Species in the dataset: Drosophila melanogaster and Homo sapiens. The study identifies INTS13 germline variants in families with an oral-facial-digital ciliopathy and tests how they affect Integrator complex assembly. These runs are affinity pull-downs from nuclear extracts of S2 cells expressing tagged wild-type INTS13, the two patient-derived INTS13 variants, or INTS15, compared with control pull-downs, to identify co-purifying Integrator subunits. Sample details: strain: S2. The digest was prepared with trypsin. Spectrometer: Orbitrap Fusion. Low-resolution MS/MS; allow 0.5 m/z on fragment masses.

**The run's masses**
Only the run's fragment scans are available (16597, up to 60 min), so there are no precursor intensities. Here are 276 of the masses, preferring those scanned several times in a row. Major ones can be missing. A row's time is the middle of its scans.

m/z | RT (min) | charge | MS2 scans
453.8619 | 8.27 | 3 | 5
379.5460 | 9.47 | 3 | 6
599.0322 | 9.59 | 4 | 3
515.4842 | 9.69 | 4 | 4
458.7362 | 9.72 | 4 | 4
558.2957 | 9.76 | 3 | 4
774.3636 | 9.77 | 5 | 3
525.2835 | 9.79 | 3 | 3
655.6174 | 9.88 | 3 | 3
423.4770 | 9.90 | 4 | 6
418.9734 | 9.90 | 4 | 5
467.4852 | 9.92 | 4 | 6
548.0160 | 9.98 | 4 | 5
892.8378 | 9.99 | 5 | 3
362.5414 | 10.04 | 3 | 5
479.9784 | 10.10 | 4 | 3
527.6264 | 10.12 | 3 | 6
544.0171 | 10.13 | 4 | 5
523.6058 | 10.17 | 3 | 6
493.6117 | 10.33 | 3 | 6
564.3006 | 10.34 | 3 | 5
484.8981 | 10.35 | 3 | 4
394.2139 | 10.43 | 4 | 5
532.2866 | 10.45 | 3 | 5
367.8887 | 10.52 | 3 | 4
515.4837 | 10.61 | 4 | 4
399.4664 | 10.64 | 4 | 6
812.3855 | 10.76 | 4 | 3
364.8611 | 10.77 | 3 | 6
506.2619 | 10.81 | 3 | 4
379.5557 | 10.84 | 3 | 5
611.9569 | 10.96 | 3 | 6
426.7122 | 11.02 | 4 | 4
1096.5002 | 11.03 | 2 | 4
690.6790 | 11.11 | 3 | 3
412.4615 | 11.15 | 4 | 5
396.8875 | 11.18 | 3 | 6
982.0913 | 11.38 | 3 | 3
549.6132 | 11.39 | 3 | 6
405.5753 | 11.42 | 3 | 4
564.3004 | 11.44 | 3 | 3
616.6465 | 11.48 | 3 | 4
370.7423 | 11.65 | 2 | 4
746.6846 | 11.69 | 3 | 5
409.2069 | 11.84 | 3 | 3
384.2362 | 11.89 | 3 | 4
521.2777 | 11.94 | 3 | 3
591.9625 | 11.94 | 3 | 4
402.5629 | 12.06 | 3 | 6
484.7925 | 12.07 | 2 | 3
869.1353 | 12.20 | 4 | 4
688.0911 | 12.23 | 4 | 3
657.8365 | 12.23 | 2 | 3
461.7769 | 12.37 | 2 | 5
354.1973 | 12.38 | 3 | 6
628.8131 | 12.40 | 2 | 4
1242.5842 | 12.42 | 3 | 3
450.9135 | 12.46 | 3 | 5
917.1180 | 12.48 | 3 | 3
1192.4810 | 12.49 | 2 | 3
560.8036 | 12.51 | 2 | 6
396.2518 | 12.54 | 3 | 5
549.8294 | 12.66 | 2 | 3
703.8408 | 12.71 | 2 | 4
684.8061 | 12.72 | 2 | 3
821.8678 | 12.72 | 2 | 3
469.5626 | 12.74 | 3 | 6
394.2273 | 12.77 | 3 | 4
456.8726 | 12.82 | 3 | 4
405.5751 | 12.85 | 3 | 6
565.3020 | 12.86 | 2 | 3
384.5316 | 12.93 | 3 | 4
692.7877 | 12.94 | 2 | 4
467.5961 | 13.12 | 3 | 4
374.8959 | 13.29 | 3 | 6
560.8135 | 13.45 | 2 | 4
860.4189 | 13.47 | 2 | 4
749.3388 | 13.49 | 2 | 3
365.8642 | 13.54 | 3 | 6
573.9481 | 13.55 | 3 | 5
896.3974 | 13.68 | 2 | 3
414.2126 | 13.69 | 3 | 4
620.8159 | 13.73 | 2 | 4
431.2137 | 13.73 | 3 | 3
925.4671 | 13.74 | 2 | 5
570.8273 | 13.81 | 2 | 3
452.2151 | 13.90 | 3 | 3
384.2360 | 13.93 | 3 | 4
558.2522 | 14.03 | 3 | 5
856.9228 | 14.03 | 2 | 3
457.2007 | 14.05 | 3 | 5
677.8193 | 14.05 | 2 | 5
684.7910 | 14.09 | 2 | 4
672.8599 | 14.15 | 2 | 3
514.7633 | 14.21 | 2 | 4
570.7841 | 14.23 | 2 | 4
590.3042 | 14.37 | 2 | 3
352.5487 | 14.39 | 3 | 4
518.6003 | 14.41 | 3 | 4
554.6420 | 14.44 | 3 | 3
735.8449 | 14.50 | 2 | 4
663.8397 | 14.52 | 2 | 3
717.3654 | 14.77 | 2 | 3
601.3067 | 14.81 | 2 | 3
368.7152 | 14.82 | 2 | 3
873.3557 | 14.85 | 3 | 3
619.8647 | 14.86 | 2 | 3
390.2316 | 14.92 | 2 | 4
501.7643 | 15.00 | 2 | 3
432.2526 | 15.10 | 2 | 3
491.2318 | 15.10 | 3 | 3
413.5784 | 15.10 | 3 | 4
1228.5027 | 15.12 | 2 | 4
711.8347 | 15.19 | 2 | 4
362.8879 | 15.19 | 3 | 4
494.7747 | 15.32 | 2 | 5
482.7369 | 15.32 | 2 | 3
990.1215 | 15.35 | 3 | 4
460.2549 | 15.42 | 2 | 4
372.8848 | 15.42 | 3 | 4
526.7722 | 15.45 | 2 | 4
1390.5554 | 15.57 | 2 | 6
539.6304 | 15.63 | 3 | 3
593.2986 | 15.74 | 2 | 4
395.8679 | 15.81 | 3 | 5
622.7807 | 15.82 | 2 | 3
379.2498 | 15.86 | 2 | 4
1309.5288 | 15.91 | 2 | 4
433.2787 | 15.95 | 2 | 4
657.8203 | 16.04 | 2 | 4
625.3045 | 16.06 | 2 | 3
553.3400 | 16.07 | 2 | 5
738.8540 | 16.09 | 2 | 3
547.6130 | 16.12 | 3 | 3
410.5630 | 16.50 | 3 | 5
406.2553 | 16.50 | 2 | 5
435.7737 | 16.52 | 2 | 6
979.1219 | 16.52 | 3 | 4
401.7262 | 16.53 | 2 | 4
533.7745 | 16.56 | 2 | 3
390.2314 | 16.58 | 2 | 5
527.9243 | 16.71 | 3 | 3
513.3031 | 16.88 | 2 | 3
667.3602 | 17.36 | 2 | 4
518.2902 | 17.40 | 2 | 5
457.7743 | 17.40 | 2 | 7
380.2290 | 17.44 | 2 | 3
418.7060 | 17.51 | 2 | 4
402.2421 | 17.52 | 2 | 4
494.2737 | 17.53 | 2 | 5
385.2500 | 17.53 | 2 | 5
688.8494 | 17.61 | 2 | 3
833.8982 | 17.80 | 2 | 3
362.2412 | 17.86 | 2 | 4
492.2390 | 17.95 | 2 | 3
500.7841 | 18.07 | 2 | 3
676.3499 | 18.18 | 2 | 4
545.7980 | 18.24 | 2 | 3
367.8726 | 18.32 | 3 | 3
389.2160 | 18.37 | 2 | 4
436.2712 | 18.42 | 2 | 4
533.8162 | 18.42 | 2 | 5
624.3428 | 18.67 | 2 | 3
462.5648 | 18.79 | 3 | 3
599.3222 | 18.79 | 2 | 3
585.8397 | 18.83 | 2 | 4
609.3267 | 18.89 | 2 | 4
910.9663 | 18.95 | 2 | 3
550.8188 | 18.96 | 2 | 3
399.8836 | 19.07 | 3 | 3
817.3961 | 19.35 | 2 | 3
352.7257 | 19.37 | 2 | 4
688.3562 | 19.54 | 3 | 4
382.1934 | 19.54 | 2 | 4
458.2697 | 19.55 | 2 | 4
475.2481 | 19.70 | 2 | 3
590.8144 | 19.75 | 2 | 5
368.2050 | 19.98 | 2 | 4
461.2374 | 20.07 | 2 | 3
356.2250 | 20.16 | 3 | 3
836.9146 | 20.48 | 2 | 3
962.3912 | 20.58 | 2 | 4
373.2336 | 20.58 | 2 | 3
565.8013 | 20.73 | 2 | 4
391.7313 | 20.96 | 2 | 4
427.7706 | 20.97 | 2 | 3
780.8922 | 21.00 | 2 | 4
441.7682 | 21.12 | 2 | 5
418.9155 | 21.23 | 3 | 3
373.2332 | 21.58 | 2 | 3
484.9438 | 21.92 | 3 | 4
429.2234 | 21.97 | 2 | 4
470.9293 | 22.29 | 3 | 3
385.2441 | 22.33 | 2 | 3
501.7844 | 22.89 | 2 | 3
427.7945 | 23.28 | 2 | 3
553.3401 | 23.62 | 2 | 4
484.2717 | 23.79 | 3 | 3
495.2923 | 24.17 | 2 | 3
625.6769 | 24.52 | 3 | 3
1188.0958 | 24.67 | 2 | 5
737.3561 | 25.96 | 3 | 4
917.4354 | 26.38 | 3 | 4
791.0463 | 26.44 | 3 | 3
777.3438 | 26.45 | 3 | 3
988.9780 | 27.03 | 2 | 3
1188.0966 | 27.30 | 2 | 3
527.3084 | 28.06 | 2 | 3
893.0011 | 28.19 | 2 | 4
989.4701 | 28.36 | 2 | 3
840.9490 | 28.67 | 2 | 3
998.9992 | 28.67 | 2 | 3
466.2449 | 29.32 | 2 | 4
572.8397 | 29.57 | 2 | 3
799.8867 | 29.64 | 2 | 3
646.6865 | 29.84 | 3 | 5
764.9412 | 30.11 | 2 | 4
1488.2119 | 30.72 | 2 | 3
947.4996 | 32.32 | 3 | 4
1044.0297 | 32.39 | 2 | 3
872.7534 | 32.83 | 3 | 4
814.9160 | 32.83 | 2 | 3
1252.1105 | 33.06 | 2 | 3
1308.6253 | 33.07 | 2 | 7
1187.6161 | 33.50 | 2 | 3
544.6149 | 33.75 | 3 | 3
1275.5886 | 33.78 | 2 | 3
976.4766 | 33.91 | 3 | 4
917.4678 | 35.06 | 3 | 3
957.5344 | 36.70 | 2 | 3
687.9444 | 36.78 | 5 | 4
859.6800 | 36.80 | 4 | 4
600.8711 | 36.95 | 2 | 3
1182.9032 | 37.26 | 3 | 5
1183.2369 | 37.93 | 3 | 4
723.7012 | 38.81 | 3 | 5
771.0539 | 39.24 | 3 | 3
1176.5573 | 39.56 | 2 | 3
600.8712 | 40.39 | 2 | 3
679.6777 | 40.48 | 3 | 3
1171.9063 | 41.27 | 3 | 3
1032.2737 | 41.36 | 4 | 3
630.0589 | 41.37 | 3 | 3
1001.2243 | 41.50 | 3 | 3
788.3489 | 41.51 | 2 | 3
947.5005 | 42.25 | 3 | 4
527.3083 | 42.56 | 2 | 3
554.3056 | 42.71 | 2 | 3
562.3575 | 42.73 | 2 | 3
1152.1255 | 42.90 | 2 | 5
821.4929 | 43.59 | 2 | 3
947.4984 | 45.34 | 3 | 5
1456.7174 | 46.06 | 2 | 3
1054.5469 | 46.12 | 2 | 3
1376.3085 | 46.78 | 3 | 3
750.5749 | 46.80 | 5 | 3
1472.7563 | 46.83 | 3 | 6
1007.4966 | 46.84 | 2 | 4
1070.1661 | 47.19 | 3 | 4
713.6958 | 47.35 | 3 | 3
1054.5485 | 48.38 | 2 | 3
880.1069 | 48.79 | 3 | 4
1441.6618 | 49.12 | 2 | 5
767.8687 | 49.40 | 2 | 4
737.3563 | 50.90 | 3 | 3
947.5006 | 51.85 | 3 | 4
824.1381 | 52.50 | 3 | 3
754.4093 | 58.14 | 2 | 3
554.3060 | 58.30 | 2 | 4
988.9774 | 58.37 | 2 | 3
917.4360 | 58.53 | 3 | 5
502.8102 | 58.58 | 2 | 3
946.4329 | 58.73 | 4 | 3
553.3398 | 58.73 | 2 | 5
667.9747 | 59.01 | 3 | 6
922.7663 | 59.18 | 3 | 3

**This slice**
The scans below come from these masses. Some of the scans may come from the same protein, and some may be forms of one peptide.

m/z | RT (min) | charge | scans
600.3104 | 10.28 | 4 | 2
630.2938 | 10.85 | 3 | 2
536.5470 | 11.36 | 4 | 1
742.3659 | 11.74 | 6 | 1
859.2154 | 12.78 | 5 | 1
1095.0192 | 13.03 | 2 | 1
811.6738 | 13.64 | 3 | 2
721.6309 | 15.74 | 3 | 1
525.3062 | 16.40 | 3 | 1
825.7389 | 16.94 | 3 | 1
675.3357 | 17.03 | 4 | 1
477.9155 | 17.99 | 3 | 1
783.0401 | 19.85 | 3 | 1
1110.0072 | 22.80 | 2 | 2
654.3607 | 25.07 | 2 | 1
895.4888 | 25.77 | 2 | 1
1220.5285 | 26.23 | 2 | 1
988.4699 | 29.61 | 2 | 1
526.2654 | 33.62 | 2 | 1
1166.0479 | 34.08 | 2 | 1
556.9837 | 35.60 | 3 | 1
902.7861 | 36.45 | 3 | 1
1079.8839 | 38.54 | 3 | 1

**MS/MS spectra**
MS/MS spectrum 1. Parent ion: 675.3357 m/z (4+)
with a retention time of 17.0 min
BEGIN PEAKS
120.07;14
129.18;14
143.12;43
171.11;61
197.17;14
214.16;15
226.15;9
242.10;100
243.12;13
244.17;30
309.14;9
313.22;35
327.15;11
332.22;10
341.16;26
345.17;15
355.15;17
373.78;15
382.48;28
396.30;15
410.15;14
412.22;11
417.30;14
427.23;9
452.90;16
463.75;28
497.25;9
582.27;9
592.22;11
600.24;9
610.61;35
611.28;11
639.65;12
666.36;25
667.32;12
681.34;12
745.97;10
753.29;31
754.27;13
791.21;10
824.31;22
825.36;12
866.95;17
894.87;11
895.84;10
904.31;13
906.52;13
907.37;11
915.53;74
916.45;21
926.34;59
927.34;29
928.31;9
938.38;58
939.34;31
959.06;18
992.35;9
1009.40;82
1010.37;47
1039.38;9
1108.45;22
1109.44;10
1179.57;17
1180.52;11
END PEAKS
Ion assignments: 600.24 -> y5 | 926.34 -> y9 | 463.75 -> y9 2+ | 1039.38 -> y10 +L | 745.97 -> y14 2+ | 866.95 -> y16 2+ +NQ | 915.53 -> y17 2+ +P | 610.61 -> y17 3+ | 959.06 -> y18 2+ +S | 1009.40 -> y19 2+ +T | 242.10 -> b2 +QL | 355.15 -> b3 +L | 992.35 -> b20 2+ | 592.22 -> b6-H2O | 214.16 -> a2 | 327.15 -> a3 | 582.27 -> y5-H2O or a6 | 681.34 -> b7 or y13 2+ | 927.34 -> y9 M+1
ID: QLLPASATSPNQENAHLPGGDQSTHK 0.98
From: Protein suppressor of sable (su(sable), P22293)

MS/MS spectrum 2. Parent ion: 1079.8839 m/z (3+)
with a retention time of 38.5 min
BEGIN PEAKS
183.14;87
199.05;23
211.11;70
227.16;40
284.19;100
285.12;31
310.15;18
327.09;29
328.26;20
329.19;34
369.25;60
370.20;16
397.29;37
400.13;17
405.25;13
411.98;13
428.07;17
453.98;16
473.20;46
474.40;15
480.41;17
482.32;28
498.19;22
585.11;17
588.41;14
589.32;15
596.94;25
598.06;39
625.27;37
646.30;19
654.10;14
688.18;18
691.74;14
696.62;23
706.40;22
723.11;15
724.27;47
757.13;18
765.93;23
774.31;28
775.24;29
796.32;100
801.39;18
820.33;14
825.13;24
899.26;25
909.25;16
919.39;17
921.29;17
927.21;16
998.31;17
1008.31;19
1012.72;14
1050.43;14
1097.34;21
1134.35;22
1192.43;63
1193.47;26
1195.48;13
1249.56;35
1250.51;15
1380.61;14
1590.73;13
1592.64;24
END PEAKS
Ion assignments: 473.20 -> y4 | 774.31 -> y7 +SVD | 921.29 -> y8 +F | 1008.31 -> y9 +S | 1192.43 -> y11 +PS | 596.94 -> y11 2+ | 1249.56 -> y12 +G | 625.27 -> y12 2+ | 1380.61 -> y13 +M | 1590.73 -> y15 +PI | 796.32 -> y15 2+ | 227.16 -> b2 +IL | 284.19 -> b3 +G | 397.29 -> b4 +L | 724.27 -> b7 +PET | 1050.43 -> b10 +PDN | 646.30 -> b13 2+ +SGP | 775.24 -> b16 2+ +LGS | 706.40 -> b7-H2O | 765.93 -> b16-H2O 2+ | 369.25 -> a4 | 199.05 -> a2 or b4 2+ | 1193.47 -> y11 M+1 | 1250.51 -> y12 M+1
ID: ILGLPETPDNSGPLGSVPIMGPSSFSVDNIAR 0.90
From: Protein suppressor of sable (su(sable), P22293)

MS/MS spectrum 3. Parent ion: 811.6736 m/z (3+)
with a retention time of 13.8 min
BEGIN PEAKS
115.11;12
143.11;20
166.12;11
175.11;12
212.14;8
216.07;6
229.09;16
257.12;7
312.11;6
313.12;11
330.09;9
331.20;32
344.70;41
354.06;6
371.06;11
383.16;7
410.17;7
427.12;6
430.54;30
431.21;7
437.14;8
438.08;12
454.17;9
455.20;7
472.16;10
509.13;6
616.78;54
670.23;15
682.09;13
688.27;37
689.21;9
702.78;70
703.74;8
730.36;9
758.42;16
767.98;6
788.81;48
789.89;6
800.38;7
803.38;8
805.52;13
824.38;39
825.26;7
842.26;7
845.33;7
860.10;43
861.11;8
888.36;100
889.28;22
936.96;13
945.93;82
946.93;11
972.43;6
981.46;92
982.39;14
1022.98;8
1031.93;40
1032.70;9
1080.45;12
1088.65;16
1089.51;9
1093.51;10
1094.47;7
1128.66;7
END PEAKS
Ion assignments: no ion series assigned
ID: not identified

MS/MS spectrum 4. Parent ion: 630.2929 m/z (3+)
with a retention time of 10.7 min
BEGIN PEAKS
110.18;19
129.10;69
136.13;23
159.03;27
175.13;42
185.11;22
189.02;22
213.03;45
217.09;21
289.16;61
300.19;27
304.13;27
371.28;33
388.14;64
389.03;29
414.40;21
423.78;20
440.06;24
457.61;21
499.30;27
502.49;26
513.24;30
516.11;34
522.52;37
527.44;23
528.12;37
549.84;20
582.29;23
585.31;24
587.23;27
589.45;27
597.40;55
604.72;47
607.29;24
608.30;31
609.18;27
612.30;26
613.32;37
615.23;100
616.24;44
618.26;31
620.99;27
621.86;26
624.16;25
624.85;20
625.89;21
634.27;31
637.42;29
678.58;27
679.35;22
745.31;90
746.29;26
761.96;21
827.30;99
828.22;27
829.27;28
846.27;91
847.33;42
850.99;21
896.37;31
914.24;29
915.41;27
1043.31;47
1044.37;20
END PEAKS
Ion assignments: 175.13 -> y1 +R | 289.16 -> y2 +N | 388.14 -> y3 +V | 516.11 -> y4 +Q | 745.31 -> y6 +DN | 846.27 -> y7 +T | 423.78 -> y7 2+ | 589.45 -> y10 2+ +DSE | 528.12 -> b4 | 615.23 -> b5 +S | 827.30 -> b7 +PD | 414.40 -> b7 2+ | 914.24 -> b8 +S | 457.61 -> b8 2+ | 1043.31 -> b9 +E | 522.52 -> b9 2+ | 612.30 -> y5-H2O | 829.27 -> y7-NH3 | 371.28 -> a3 | 616.24 -> b5 M+1 | 746.29 -> y6 M+1 | 828.22 -> b7 M+1 | 847.33 -> y7 M+1 | 1044.37 -> b9 M+1
ID: LREESPDSETDNQVNR 0.99
From: DNA repair protein XRCC1 (XRCC1, Q9UB07)

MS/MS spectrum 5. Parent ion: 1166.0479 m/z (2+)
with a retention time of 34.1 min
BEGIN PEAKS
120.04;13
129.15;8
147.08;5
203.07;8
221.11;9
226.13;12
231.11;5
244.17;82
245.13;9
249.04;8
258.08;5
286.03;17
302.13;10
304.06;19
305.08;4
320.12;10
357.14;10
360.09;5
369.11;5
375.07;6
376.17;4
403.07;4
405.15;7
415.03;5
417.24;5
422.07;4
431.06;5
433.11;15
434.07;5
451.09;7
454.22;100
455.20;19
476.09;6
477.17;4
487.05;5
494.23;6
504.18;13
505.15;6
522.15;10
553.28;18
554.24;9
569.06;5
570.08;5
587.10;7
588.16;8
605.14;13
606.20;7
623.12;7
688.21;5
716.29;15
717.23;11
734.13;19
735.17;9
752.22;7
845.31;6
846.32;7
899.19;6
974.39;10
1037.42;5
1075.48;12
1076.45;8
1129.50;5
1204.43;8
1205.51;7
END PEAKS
Ion assignments: 147.08 -> y1 +K | 244.17 -> y2 +P | 357.14 -> y3 +L | 454.22 -> y4 +P | 553.28 -> y5 +V | 716.29 -> y6 +Y | 845.31 -> y7 +E | 974.39 -> y8 +E | 1075.48 -> y9 +T | 203.07 -> b2 +SD | 304.06 -> b3 +T | 451.09 -> b4 +F | 522.15 -> b5 +A | 623.12 -> b6 +T | 752.22 -> b7 +E | 899.19 -> b8 +F | 226.13 -> y2-H2O | 286.03 -> b3-H2O | 433.11 -> b4-H2O | 504.18 -> b5-H2O | 605.14 -> b6-H2O | 734.13 -> b7-H2O | 494.23 -> a5 | 120.04 -> Imm-F | 455.20 -> y4 M+1 | 554.24 -> y5 M+1 | 735.17 -> b7-H2O M+1 | 1076.45 -> y9 M+1
ID: SDTFATEFDLETEEYVPLPK 0.99
From: RuvB-like helicase 1 (pont, Q9VH07)

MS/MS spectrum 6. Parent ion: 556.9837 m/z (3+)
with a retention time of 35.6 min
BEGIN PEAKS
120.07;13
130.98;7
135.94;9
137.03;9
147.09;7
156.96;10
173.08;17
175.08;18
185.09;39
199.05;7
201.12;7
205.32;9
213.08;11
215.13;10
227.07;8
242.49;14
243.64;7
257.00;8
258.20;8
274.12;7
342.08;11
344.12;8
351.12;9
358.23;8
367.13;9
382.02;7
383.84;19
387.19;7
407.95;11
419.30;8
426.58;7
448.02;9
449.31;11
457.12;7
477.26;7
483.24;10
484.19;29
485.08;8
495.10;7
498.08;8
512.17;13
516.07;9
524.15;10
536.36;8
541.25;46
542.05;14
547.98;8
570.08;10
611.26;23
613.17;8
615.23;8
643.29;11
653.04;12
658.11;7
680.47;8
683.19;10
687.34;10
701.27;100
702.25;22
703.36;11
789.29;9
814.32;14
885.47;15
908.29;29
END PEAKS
Ion assignments: 175.08 -> y1 +R | 274.12 -> y2 +V | 387.19 -> y3 +L | 484.19 -> y4 +P | 541.25 -> y5 +G | 701.27 -> y6 +C(+57.02) | 351.12 -> y6 2+ | 814.32 -> y7 +I | 407.95 -> y7 2+ | 885.47 -> y8 +A | 213.08 -> b2 +LV | 342.08 -> b3 +E | 457.12 -> b4 +D | 257.00 -> y2-NH3 | 383.84 -> b7-H2O 2+ | 419.30 -> b8-H2O 2+ | 185.09 -> a2 | 683.19 -> b6 or y6-H2O | 485.08 -> y4 M+1 | 702.25 -> y6 M+1
ID: LVEDLLTAIC(+57.02)GPLVR 0.99
From: Gamma-tubulin complex component 3 (Grip91, Q9XYP8)

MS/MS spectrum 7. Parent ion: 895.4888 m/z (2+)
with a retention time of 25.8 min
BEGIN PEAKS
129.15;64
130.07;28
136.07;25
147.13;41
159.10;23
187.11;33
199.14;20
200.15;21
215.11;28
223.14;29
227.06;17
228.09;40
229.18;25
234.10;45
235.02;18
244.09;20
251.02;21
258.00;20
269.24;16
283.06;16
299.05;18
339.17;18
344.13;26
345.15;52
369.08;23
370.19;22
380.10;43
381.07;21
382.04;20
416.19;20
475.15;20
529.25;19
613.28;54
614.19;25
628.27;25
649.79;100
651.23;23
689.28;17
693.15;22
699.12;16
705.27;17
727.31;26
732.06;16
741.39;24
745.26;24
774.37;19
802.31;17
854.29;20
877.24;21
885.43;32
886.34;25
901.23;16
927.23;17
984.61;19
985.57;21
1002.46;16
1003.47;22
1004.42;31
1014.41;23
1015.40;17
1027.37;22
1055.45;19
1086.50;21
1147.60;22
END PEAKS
Ion assignments: 147.13 -> y1 +K | 345.15 -> y3 +PT | 416.19 -> y4 +A | 529.25 -> y5 +L | 628.27 -> y6 +V | 727.31 -> y7 +V | 885.43 -> y9 +SA | 984.61 -> y10 +V | 1147.60 -> y11 +Y | 228.09 -> b2 +LN | 299.05 -> b3 +A | 129.15 -> y1-H2O | 369.08 -> b4-NH3 | 200.15 -> a2 | 136.07 -> Imm-Y
ID: LNASEQYVSAVVLAPTK 0.99
From: Probable ATP-dependent RNA helicase DDX56 (Ddx56, Q9VRI0)

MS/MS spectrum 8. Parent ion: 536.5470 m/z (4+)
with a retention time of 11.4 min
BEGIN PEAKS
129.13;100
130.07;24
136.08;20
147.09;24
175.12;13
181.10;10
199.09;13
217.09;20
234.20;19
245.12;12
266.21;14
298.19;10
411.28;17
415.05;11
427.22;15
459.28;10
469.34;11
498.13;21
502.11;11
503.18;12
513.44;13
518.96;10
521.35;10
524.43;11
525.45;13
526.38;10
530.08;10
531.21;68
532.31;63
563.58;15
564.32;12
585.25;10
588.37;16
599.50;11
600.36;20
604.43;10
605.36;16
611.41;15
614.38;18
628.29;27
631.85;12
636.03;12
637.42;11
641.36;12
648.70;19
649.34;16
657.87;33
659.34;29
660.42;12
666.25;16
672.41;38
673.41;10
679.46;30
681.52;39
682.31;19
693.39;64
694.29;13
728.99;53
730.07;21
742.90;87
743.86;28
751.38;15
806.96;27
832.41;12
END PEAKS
Ion assignments: 147.09 -> y1 +K | 234.20 -> y2 +S | 531.21 -> y5 +PTV | 659.34 -> y6 +K | 469.34 -> b5 | 614.38 -> b12 2+ | 657.87 -> b13 2+ +S | 693.39 -> b14 2+ +A | 742.90 -> b15 2+ +V | 806.96 -> b16 2+ +K | 641.36 -> y6-H2O | 129.13 -> a1 or y1-H2O | 660.42 -> y6 M+1
ID: RGPSATTRPAMTSAVKPTVSK 0.99
From: MIP15933p (Eb1-RA, D3DMK3)

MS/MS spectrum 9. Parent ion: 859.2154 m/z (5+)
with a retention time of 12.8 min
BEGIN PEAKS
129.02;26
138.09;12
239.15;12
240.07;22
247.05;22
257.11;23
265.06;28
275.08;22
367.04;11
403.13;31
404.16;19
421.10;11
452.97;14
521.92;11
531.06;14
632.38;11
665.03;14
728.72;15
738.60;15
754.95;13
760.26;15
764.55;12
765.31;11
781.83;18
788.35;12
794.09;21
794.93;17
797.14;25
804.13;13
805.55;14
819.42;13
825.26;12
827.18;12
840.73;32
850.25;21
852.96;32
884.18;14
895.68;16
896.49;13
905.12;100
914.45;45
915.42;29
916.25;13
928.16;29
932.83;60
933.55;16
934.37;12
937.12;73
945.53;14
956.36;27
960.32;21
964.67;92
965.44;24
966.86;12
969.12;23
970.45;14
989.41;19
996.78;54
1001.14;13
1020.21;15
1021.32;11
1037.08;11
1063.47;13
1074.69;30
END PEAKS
Ion assignments: 239.15 -> y4 2+ | 914.45 -> y8 | 521.92 -> y9 2+ +K | 764.55 -> y14 2+ | 1074.69 -> y28 3+ | 421.10 -> b3 +EYQ | 1063.47 -> b18 2+ | 129.02 -> y1-H2O | 403.13 -> b3-H2O | 265.06 -> a2 | 275.08 -> b2-H2O or b4 2+ | 915.42 -> y8 M+1
ID: EYQQQGVTHYGQQALQHQQQQQQAGQQTKPPKDESNK 0.90
From: RNA helicase (mahe, Q9W3M7)

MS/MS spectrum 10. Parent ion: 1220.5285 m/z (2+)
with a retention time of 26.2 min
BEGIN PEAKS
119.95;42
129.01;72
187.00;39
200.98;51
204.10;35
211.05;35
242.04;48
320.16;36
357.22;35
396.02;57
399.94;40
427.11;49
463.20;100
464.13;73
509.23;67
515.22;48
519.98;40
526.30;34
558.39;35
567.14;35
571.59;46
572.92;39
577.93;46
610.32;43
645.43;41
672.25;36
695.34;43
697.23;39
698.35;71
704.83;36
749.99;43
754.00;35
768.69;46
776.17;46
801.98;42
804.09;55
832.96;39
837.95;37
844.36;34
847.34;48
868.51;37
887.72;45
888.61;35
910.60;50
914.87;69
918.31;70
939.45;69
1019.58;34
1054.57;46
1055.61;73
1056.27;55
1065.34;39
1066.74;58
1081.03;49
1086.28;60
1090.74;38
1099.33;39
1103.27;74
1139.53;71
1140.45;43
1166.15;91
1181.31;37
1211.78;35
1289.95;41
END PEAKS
Ion assignments: 204.10 -> y2 +GK | 463.20 -> y5 +GTT | 610.32 -> y6 +F | 697.23 -> y7 +S | 939.45 -> y10 +GNA | 1086.28 -> y11 +F | 320.16 -> b3 +FDG | 804.09 -> b7 | 918.31 -> b8 +N | 1065.34 -> b9 +F | 129.01 -> y1-H2O | 1211.78 -> prec-H2O 2+
ID: FDGFEAHNFSSDFGNASFGTTGK 0.99
From: Epidermal growth factor receptor pathway substrate clone 15, isoform A (Eps-15, Q9W111)

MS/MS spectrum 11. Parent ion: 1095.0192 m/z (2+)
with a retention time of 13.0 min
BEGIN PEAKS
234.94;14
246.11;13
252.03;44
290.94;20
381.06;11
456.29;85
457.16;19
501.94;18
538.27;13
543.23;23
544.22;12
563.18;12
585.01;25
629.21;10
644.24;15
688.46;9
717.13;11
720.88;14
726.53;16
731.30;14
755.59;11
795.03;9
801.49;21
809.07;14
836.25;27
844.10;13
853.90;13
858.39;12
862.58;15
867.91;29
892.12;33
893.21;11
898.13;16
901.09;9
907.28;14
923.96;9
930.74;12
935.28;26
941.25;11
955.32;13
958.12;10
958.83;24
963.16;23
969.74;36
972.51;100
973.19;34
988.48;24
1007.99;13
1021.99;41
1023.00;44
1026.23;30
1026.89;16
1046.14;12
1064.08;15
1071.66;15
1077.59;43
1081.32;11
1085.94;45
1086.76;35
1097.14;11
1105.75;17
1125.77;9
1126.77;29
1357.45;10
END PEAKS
Ion assignments: no ion series assigned
ID: unknown

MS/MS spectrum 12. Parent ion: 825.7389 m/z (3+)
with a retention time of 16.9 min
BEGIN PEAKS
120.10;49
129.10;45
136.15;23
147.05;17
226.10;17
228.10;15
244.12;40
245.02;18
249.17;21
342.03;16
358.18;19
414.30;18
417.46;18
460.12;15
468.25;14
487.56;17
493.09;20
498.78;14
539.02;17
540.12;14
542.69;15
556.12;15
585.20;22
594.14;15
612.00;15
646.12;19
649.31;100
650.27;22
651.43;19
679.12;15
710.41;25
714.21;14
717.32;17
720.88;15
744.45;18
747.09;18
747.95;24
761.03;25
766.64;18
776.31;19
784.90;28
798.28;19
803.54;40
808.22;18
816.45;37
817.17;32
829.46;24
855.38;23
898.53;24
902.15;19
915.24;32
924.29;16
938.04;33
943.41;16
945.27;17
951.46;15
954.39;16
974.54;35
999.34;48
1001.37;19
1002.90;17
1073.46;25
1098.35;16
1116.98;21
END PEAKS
Ion assignments: 147.05 -> y1 +K | 244.12 -> y2 +P | 358.18 -> y3 +N | 585.20 -> y5 +NI | 714.21 -> y6 +E | 829.46 -> y7 +D | 943.41 -> y8 +N | 414.30 -> b8 2+ | 974.54 -> b9 +F | 1073.46 -> b10 +V | 1002.90 -> b18 2+ | 1116.98 -> b20 2+ +IN | 226.10 -> y2-H2O | 710.41 -> b7-H2O | 129.10 -> y1-H2O or b2 2+ | 120.10 -> Imm-F
ID: KKIEATGVFVNDDDNDENINPK 0.99
From: BcDNA.LD23634 (BcDNA.LD23634, Q9V3Y5)

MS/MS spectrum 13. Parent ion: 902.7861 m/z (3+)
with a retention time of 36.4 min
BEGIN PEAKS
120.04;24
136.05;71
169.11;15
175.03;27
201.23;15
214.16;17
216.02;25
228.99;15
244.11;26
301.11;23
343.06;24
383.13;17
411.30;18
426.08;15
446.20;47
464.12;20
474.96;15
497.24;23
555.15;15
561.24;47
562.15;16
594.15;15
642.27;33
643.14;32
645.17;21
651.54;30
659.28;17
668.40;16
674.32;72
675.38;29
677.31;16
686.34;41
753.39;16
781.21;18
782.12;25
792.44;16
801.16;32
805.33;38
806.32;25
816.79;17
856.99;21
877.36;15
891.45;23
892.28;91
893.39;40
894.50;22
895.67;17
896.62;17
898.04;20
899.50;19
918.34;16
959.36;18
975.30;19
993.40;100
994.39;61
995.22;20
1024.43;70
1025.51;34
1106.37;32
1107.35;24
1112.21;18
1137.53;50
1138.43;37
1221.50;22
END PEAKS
Ion assignments: 175.03 -> y1 +R | 446.20 -> y4 +SAL | 561.24 -> y5 +D | 674.32 -> y6 +L | 805.33 -> y7 +M | 892.28 -> y8 +S | 993.40 -> y9 +T | 497.24 -> y9 2+ | 1106.37 -> y10 +L | 1221.50 -> y11 +D | 668.40 -> y12 2+ +N | 244.11 -> b2 +NE | 642.27 -> b5 +LER | 1024.43 -> b9 | 1137.53 -> b10 +I | 686.34 -> b12 2+ +YA | 801.16 -> b14 2+ +ND | 659.28 -> y12-H2O 2+ | 677.31 -> b12-H2O 2+ | 216.02 -> a2 | 136.05 -> Imm-Y | 562.15 -> y5 M+1 | 675.38 -> y6 M+1 | 806.32 -> y7 M+1 | 893.39 -> y8 M+1 | 994.39 -> y9 M+1 | 1025.51 -> b9 M+1 | 1107.35 -> y10 M+1 | 1138.43 -> b10 M+1
ID: NELERPGLDIYANDLTSMLDSALR 0.99
From: Gamma-tubulin complex component 3 (Grip91, Q9XYP8)

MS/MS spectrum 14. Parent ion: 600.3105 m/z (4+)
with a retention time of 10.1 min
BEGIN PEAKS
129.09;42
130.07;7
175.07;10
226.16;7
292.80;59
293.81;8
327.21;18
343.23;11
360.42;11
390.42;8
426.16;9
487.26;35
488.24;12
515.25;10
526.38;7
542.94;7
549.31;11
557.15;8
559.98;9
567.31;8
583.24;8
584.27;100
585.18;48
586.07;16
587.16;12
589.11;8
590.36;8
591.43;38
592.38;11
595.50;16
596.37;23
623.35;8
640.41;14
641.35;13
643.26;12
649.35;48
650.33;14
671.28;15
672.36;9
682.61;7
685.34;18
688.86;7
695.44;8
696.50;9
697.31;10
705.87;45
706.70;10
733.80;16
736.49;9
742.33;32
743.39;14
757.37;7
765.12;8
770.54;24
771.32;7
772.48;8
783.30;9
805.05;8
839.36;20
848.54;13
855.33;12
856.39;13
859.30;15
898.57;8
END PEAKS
Ion assignments: 175.07 -> y1 +R | 487.26 -> y4 +PSK | 584.27 -> y5 +P | 292.80 -> y5 2+ | 685.34 -> y6 +T | 343.23 -> y6 2+ | 772.48 -> y7 +S | 859.30 -> y8 +S | 733.80 -> y20 3+ | 515.25 -> b5 | 643.26 -> b6 +K | 549.31 -> b10 2+ | 649.35 -> b12 2+ +AE | 705.87 -> b13 2+ +L | 770.54 -> b14 2+ +E | 742.33 -> b21 3+ | 567.31 -> y5-NH3 | 426.16 -> b4-H2O | 640.41 -> b12-H2O 2+ | 805.05 -> b15-H2O 2+ | 848.54 -> b16-H2O 2+ | 488.24 -> y4 M+1 | 585.18 -> y5 M+1
ID: KAEDAKPQTQAELESSTPPSKR 0.99
From: Protein suppressor of sable (su(sable), P22293)

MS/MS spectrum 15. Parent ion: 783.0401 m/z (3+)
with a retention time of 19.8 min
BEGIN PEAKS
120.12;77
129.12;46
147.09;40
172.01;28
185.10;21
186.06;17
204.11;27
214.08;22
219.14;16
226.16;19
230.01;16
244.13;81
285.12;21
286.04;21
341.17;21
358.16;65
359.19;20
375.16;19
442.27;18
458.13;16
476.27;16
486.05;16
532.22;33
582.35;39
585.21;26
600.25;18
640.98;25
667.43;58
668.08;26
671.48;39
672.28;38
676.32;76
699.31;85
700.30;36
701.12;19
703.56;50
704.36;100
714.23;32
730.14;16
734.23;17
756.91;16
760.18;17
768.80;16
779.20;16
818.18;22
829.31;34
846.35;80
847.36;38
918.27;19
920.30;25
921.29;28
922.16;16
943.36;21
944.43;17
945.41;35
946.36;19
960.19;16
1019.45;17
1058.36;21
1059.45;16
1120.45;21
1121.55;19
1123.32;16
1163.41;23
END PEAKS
Relative to scan 12, the neutral mass is about 128.10 Da lighter. Shared peaks include scan 12's y1, y2, y3, y5, y6, y7 and y8. Shifted by that mass: scan 12's b9 to 846.35 (b8 here), b10 to 945.41 (b9 here).
Ion assignments: 147.09 -> y1 +K | 244.13 -> y2 +P | 358.16 -> y3 +N | 585.21 -> y5 +NI | 714.23 -> y6 +E | 829.31 -> y7 +D | 943.36 -> y8 +N | 1058.36 -> y9 +D | 442.27 -> b4 | 600.25 -> b6 +TG | 699.31 -> b7 +V | 846.35 -> b8 +F | 945.41 -> b9 +V | 226.16 -> y2-H2O | 214.08 -> a2 | 120.12 -> Imm-F | 359.19 -> y3 M+1 | 700.30 -> b7 M+1 | 847.36 -> b8 M+1 | 946.36 -> b9 M+1
ID: KIEATGVFVNDDDNDENINPK 0.99
From: BcDNA.LD23634 (BcDNA.LD23634, Q9V3Y5)

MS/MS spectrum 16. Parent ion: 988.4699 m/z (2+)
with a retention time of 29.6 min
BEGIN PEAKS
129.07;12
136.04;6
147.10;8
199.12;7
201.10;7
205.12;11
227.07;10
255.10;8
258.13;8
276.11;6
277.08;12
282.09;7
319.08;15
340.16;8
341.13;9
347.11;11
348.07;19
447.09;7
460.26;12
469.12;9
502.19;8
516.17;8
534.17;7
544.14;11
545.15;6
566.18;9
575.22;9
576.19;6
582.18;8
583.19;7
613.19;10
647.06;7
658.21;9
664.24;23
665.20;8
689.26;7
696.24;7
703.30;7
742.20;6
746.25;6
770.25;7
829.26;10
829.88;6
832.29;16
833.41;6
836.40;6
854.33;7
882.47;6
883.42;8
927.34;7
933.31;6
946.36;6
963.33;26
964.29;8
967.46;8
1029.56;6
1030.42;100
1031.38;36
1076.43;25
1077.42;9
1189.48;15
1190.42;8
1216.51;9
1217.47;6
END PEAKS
Ion assignments: 147.10 -> y1 +K | 276.11 -> y2 +E | 347.11 -> y3 +A | 460.26 -> y4 +L | 575.22 -> y5 +D | 703.30 -> y6 +Q | 832.29 -> y7 +E | 963.33 -> y8 +M | 1076.43 -> y9 +L | 1189.48 -> y10 +L | 829.26 -> y14 2+ | 205.12 -> b2 +GM(+15.99) | 319.08 -> b3 +N | 545.15 -> b5 +PE | 658.21 -> b6 +L | 129.07 -> y1-H2O | 258.13 -> y2-H2O | 946.36 -> y8-NH3 | 770.25 -> b7-NH3 | 882.47 -> b8-H2O | 883.42 -> b8-NH3 | 833.41 -> y7 M+1 | 964.29 -> y8 M+1 | 1077.42 -> y9 M+1 | 1190.42 -> y10 M+1
ID: GM(+15.99)NPELELLMEQDLAEK 0.99
From: GEO07784p1 (Mpp6, Q95PE4)

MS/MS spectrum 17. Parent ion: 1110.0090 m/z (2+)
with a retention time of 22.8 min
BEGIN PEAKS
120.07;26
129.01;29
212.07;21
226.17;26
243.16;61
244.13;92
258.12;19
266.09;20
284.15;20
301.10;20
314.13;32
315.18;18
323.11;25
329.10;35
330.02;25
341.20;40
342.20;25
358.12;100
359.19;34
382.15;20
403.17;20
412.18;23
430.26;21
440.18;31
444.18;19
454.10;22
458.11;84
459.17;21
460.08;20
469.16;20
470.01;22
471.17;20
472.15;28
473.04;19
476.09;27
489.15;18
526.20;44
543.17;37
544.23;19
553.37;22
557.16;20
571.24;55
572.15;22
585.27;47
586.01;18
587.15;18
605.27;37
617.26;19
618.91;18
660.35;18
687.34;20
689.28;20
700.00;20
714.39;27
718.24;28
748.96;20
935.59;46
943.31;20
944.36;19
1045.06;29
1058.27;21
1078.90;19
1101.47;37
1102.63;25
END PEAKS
Against scan 15, this peptide measures about 128.10 Da lighter. The peaks in common include that scan's y2, y3, y5, y6, y8 and y9. Moved by the same mass: scan 15's b4 to 314.13 (b3 here), b6 to 472.15 (b5 here), b7 to 571.24 (b6 here), b8 to 718.24 (b7 here).
Ion assignments: 244.13 -> y2 +PK | 358.12 -> y3 +N | 585.27 -> y5 +NI | 714.39 -> y6 +E | 943.31 -> y8 +ND | 1058.27 -> y9 +D | 243.16 -> b2 +IE | 314.13 -> b3 +A | 472.15 -> b5 +TG | 571.24 -> b6 +V | 718.24 -> b7 +F | 129.01 -> y1-H2O | 226.17 -> y2-H2O | 454.10 -> b5-H2O | 444.18 -> a5 | 120.07 -> Imm-F | 359.19 -> y3 M+1 | 572.15 -> b6 M+1
ID: IEATGVFVNDDDNDENINPK 0.99
From: BcDNA.LD23634 (BcDNA.LD23634, Q9V3Y5)

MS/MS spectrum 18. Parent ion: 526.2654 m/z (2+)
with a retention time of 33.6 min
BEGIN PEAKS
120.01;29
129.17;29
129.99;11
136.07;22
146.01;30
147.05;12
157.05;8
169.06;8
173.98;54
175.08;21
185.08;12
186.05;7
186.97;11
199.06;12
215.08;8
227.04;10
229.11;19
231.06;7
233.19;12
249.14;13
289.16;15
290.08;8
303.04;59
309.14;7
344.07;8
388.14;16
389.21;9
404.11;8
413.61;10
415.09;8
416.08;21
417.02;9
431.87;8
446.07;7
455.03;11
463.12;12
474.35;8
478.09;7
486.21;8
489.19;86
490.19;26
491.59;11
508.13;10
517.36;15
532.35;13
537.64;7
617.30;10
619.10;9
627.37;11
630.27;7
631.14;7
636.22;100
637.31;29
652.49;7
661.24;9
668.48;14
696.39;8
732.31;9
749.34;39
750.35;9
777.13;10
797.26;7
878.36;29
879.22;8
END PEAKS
Ion assignments: 175.08 -> y1 +R | 289.16 -> y2 +N | 489.19 -> y4 +TV | 636.22 -> y5 +F | 749.34 -> y6 +L | 878.36 -> y7 +E | 173.98 -> b1 +(+42.01)-M | 303.04 -> b2 +E | 416.08 -> b3 +L | 157.05 -> y1-H2O | 732.31 -> y6-NH3 | 146.01 -> a1 | 388.14 -> y3 or a3 | 517.36 -> prec-H2O 2+ | 120.01 -> Imm-F | 490.19 -> y4 M+1 | 637.31 -> y5 M+1 | 750.35 -> y6 M+1 | 879.22 -> y7 M+1
ID: (+42.01)-MELFTVNR 0.99
From: Probable ATP-dependent RNA helicase Dbp73D (Dbp73D, P26802)

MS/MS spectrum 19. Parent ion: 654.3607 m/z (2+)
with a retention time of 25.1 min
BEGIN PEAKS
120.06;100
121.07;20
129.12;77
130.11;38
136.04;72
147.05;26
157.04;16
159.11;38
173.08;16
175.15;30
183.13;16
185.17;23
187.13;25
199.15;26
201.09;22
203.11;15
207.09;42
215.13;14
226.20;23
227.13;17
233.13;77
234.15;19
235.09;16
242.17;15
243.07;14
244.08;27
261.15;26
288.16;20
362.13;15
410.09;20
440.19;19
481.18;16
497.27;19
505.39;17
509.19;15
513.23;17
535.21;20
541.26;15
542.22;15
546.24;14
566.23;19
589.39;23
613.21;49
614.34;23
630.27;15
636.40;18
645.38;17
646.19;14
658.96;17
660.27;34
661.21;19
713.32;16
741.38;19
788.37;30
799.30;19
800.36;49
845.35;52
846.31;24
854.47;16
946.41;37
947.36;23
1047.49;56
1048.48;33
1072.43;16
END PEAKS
Ion assignments: 175.15 -> y1 +R | 288.16 -> y2 +L | 589.39 -> y5 +GML | 660.27 -> y6 +A | 788.37 -> y7 +Q | 845.35 -> y8 +G | 946.41 -> y9 +T | 1047.49 -> y10 +T | 261.15 -> b2 +FL | 362.13 -> b3 +T | 157.04 -> y1-H2O | 630.27 -> b6-H2O | 233.13 -> a2 | 645.38 -> prec-H2O 2+ | 661.21 -> y6 M+1 | 846.31 -> y8 M+1 | 947.36 -> y9 M+1 | 1048.48 -> y10 M+1
ID: FLTTGQAGMLLR 0.99
From: Gamma-tubulin complex component 3 (Grip91, Q9XYP8)

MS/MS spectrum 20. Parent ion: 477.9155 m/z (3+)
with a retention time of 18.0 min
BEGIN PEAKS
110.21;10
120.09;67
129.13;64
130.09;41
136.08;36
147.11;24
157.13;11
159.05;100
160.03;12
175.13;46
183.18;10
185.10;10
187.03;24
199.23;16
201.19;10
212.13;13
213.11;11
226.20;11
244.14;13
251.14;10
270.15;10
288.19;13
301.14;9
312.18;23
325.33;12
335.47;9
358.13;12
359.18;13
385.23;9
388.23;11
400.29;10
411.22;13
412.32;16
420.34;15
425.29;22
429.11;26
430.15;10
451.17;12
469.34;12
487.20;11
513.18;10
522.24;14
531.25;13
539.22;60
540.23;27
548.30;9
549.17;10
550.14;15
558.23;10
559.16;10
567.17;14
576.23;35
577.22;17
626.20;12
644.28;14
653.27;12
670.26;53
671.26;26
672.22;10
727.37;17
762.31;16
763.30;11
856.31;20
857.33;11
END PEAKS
Ion assignments: 175.13 -> y1 +R | 312.18 -> y2 +H | 425.29 -> y3 +L | 539.22 -> y4 +N | 670.26 -> y5 +M | 856.31 -> y6 +W | 358.13 -> b4 | 576.23 -> b6 +AF | 762.31 -> b7 +W | 522.24 -> y4-NH3 | 653.27 -> y5-NH3 | 558.23 -> b6-H2O | 270.15 -> y4 2+ or b3-NH3 | 429.11 -> b5 or y6 2+ | 120.09 -> Imm-F | 159.05 -> Imm-W | 540.23 -> y4 M+1 | 577.22 -> b6 M+1 | 671.26 -> y5 M+1 | 857.33 -> y6 M+1
ID: KGTAAFWMNLHR 0.99
From: procollagen-proline 4-dioxygenase (PH4alphaEFB, Q9VA69)

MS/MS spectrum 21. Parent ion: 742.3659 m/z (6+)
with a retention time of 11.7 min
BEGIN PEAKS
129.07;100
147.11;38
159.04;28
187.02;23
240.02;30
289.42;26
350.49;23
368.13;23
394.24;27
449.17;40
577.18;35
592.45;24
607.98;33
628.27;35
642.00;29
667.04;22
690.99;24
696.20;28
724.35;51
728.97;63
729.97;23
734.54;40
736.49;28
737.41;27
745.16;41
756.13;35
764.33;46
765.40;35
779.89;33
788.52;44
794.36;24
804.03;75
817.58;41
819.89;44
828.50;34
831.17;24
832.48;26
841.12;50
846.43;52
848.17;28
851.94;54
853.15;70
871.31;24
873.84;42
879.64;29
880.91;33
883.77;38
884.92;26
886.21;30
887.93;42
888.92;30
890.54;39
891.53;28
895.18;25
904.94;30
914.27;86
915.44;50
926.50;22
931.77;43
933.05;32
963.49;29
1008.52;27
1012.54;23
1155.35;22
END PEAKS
Ion assignments: 147.11 -> y1 +K | 817.58 -> y7 | 914.27 -> y8 +P | 728.97 -> y13 2+ | 828.50 -> y15 2+ +QA | 449.17 -> b3 +REY | 577.18 -> b4 +Q | 289.42 -> b4 2+ | 890.54 -> b7 +QQG | 696.20 -> b11 2+ | 724.35 -> b12 2+ +G | 788.52 -> b13 2+ +Q | 887.93 -> b15 2+ +QA | 1008.52 -> b17 2+ +LQ | 804.03 -> b20 3+ +HQQ | 129.07 -> a1 or y1-H2O | 891.53 -> b7 M+1 | 915.44 -> y8 M+1
ID: REYQQQGVTHYGQQALQHQQQQQQAGQQTKPPKDESNK with an M+1 precursor 0.95
From: RNA helicase (mahe, Q9W3M7)

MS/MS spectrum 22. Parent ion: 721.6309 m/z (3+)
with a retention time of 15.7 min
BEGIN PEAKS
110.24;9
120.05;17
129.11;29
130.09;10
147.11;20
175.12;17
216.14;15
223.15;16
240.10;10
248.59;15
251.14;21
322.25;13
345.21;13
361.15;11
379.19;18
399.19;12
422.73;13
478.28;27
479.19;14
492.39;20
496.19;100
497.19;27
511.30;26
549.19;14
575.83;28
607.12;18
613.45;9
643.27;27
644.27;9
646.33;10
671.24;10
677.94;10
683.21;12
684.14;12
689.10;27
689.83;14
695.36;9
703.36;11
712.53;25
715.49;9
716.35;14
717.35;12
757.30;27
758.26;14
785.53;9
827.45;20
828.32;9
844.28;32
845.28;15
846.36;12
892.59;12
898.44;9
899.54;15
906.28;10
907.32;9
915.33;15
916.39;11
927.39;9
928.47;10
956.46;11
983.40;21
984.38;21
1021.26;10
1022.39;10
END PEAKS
Ion assignments: 175.12 -> y1 +R | 399.19 -> y3 +SH | 496.19 -> y4 +P | 643.27 -> y5 +F | 322.25 -> y5 2+ | 757.30 -> y6 +N | 844.28 -> y7 +S | 915.33 -> y8 +A | 251.14 -> b2 +HL | 379.19 -> b3 +Q | 478.28 -> b4 +V | 607.12 -> b5 +E | 361.15 -> b3-H2O | 906.28 -> b8-H3PO4 | 511.30 -> b9-H3PO4 2+ | 575.83 -> b10-H3PO4 2+ | 785.53 -> b14-H3PO4 2+ | 223.15 -> a2 | 689.10 -> prec-H3PO4 3+ | 120.05 -> Imm-F | 497.19 -> y4 M+1 | 644.27 -> y5 M+1 | 758.26 -> y6 M+1 | 845.28 -> y7 M+1 | 916.39 -> y8 M+1
ID: HLQVES(+79.97)DDDEASNFPSHR 0.90
From: Transcription initiation factor TFIID subunit 7 (Taf7, Q9VHY5)

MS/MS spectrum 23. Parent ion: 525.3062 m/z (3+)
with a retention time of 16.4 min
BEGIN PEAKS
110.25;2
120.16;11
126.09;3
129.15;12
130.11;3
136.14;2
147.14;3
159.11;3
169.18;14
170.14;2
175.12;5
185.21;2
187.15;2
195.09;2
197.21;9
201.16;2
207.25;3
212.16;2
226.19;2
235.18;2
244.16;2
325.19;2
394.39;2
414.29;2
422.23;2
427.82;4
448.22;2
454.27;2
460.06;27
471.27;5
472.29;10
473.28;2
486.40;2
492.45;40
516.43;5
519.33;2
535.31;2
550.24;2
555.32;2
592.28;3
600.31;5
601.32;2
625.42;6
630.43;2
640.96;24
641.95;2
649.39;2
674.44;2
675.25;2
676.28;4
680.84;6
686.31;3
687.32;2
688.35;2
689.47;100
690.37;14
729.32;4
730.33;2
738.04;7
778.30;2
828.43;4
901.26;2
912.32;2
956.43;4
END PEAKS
Ion assignments: 175.12 -> y1 +R | 472.29 -> y4 +PTV | 535.31 -> y9 2+ | 592.28 -> y10 2+ +N | 640.96 -> y11 2+ +P | 689.47 -> y12 2+ +P | 460.06 -> y12 3+ | 738.04 -> y13 2+ +P | 492.45 -> y13 3+ | 197.21 -> b2 +VP | 169.18 -> a2 | 473.28 -> y4 M+1
ID: VPPPNIQVEKPTVR 0.99
From: Protein suppressor of sable (su(sable), P22293)

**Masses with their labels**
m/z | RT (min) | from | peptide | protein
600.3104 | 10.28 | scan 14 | KAEDAKPQTQAELESSTPPSKR | su(sable)
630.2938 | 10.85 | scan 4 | LREESPDSETDNQVNR | XRCC1
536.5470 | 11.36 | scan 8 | RGPSATTRPAMTSAVKPTVSK | Eb1-RA
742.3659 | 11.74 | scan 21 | REYQQQGVTHYGQQALQHQQQQQQAGQQTKPPKDESNK with an M+1 precursor | mahe
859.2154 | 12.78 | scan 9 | EYQQQGVTHYGQQALQHQQQQQQAGQQTKPPKDESNK | mahe
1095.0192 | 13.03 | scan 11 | not assigned | -
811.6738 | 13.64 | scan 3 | not assigned | -
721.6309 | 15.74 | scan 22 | HLQVES(+79.97)DDDEASNFPSHR | Taf7
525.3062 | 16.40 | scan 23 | VPPPNIQVEKPTVR | su(sable)
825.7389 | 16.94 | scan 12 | KKIEATGVFVNDDDNDENINPK | BcDNA.LD23634 (Q9V3Y5)
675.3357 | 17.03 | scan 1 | QLLPASATSPNQENAHLPGGDQSTHK | su(sable)
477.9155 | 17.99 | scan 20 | KGTAAFWMNLHR | PH4alphaEFB
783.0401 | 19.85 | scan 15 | KIEATGVFVNDDDNDENINPK | BcDNA.LD23634 (Q9V3Y5)
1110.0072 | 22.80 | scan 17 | IEATGVFVNDDDNDENINPK | BcDNA.LD23634 (Q9V3Y5)
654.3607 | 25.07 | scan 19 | FLTTGQAGMLLR | Grip91
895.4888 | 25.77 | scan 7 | LNASEQYVSAVVLAPTK | Ddx56
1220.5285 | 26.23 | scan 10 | FDGFEAHNFSSDFGNASFGTTGK | Eps-15
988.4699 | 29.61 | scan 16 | GM(+15.99)NPELELLMEQDLAEK | Mpp6
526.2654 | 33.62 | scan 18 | (+42.01)-MELFTVNR | Dbp73D
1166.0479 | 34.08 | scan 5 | SDTFATEFDLETEEYVPLPK | pont
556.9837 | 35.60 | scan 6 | LVEDLLTAIC(+57.02)GPLVR | Grip91
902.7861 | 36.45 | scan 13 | NELERPGLDIYANDLTSMLDSALR | Grip91
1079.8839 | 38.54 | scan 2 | ILGLPETPDNSGPLGSVPIMGPSSFSVDNIAR | su(sable)

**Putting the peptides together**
- Scans 1, 2, 14 and 23: 4 peptides of Protein suppressor of sable (su(sable), P22293). These scans cover residues 588-609, 713-738, 939-970 and 1011-1024 of its 1325 residues.
- Scans 6, 13 and 19: 3 peptides of Gamma-tubulin complex component 3 (Grip91, Q9XYP8). These scans cover residues 266-277, 409-423 and 577-600 of its 917 residues.
- Scans 9 and 21: 2 peptides of RNA helicase (mahe, Q9W3M7). These scans cover residues 806-843 of its 945 residues.
- Scans 12, 15 and 17: 3 peptides of BcDNA.LD23634 (BcDNA.LD23634, Q9V3Y5). These scans cover residues 724-745 of its 998 residues.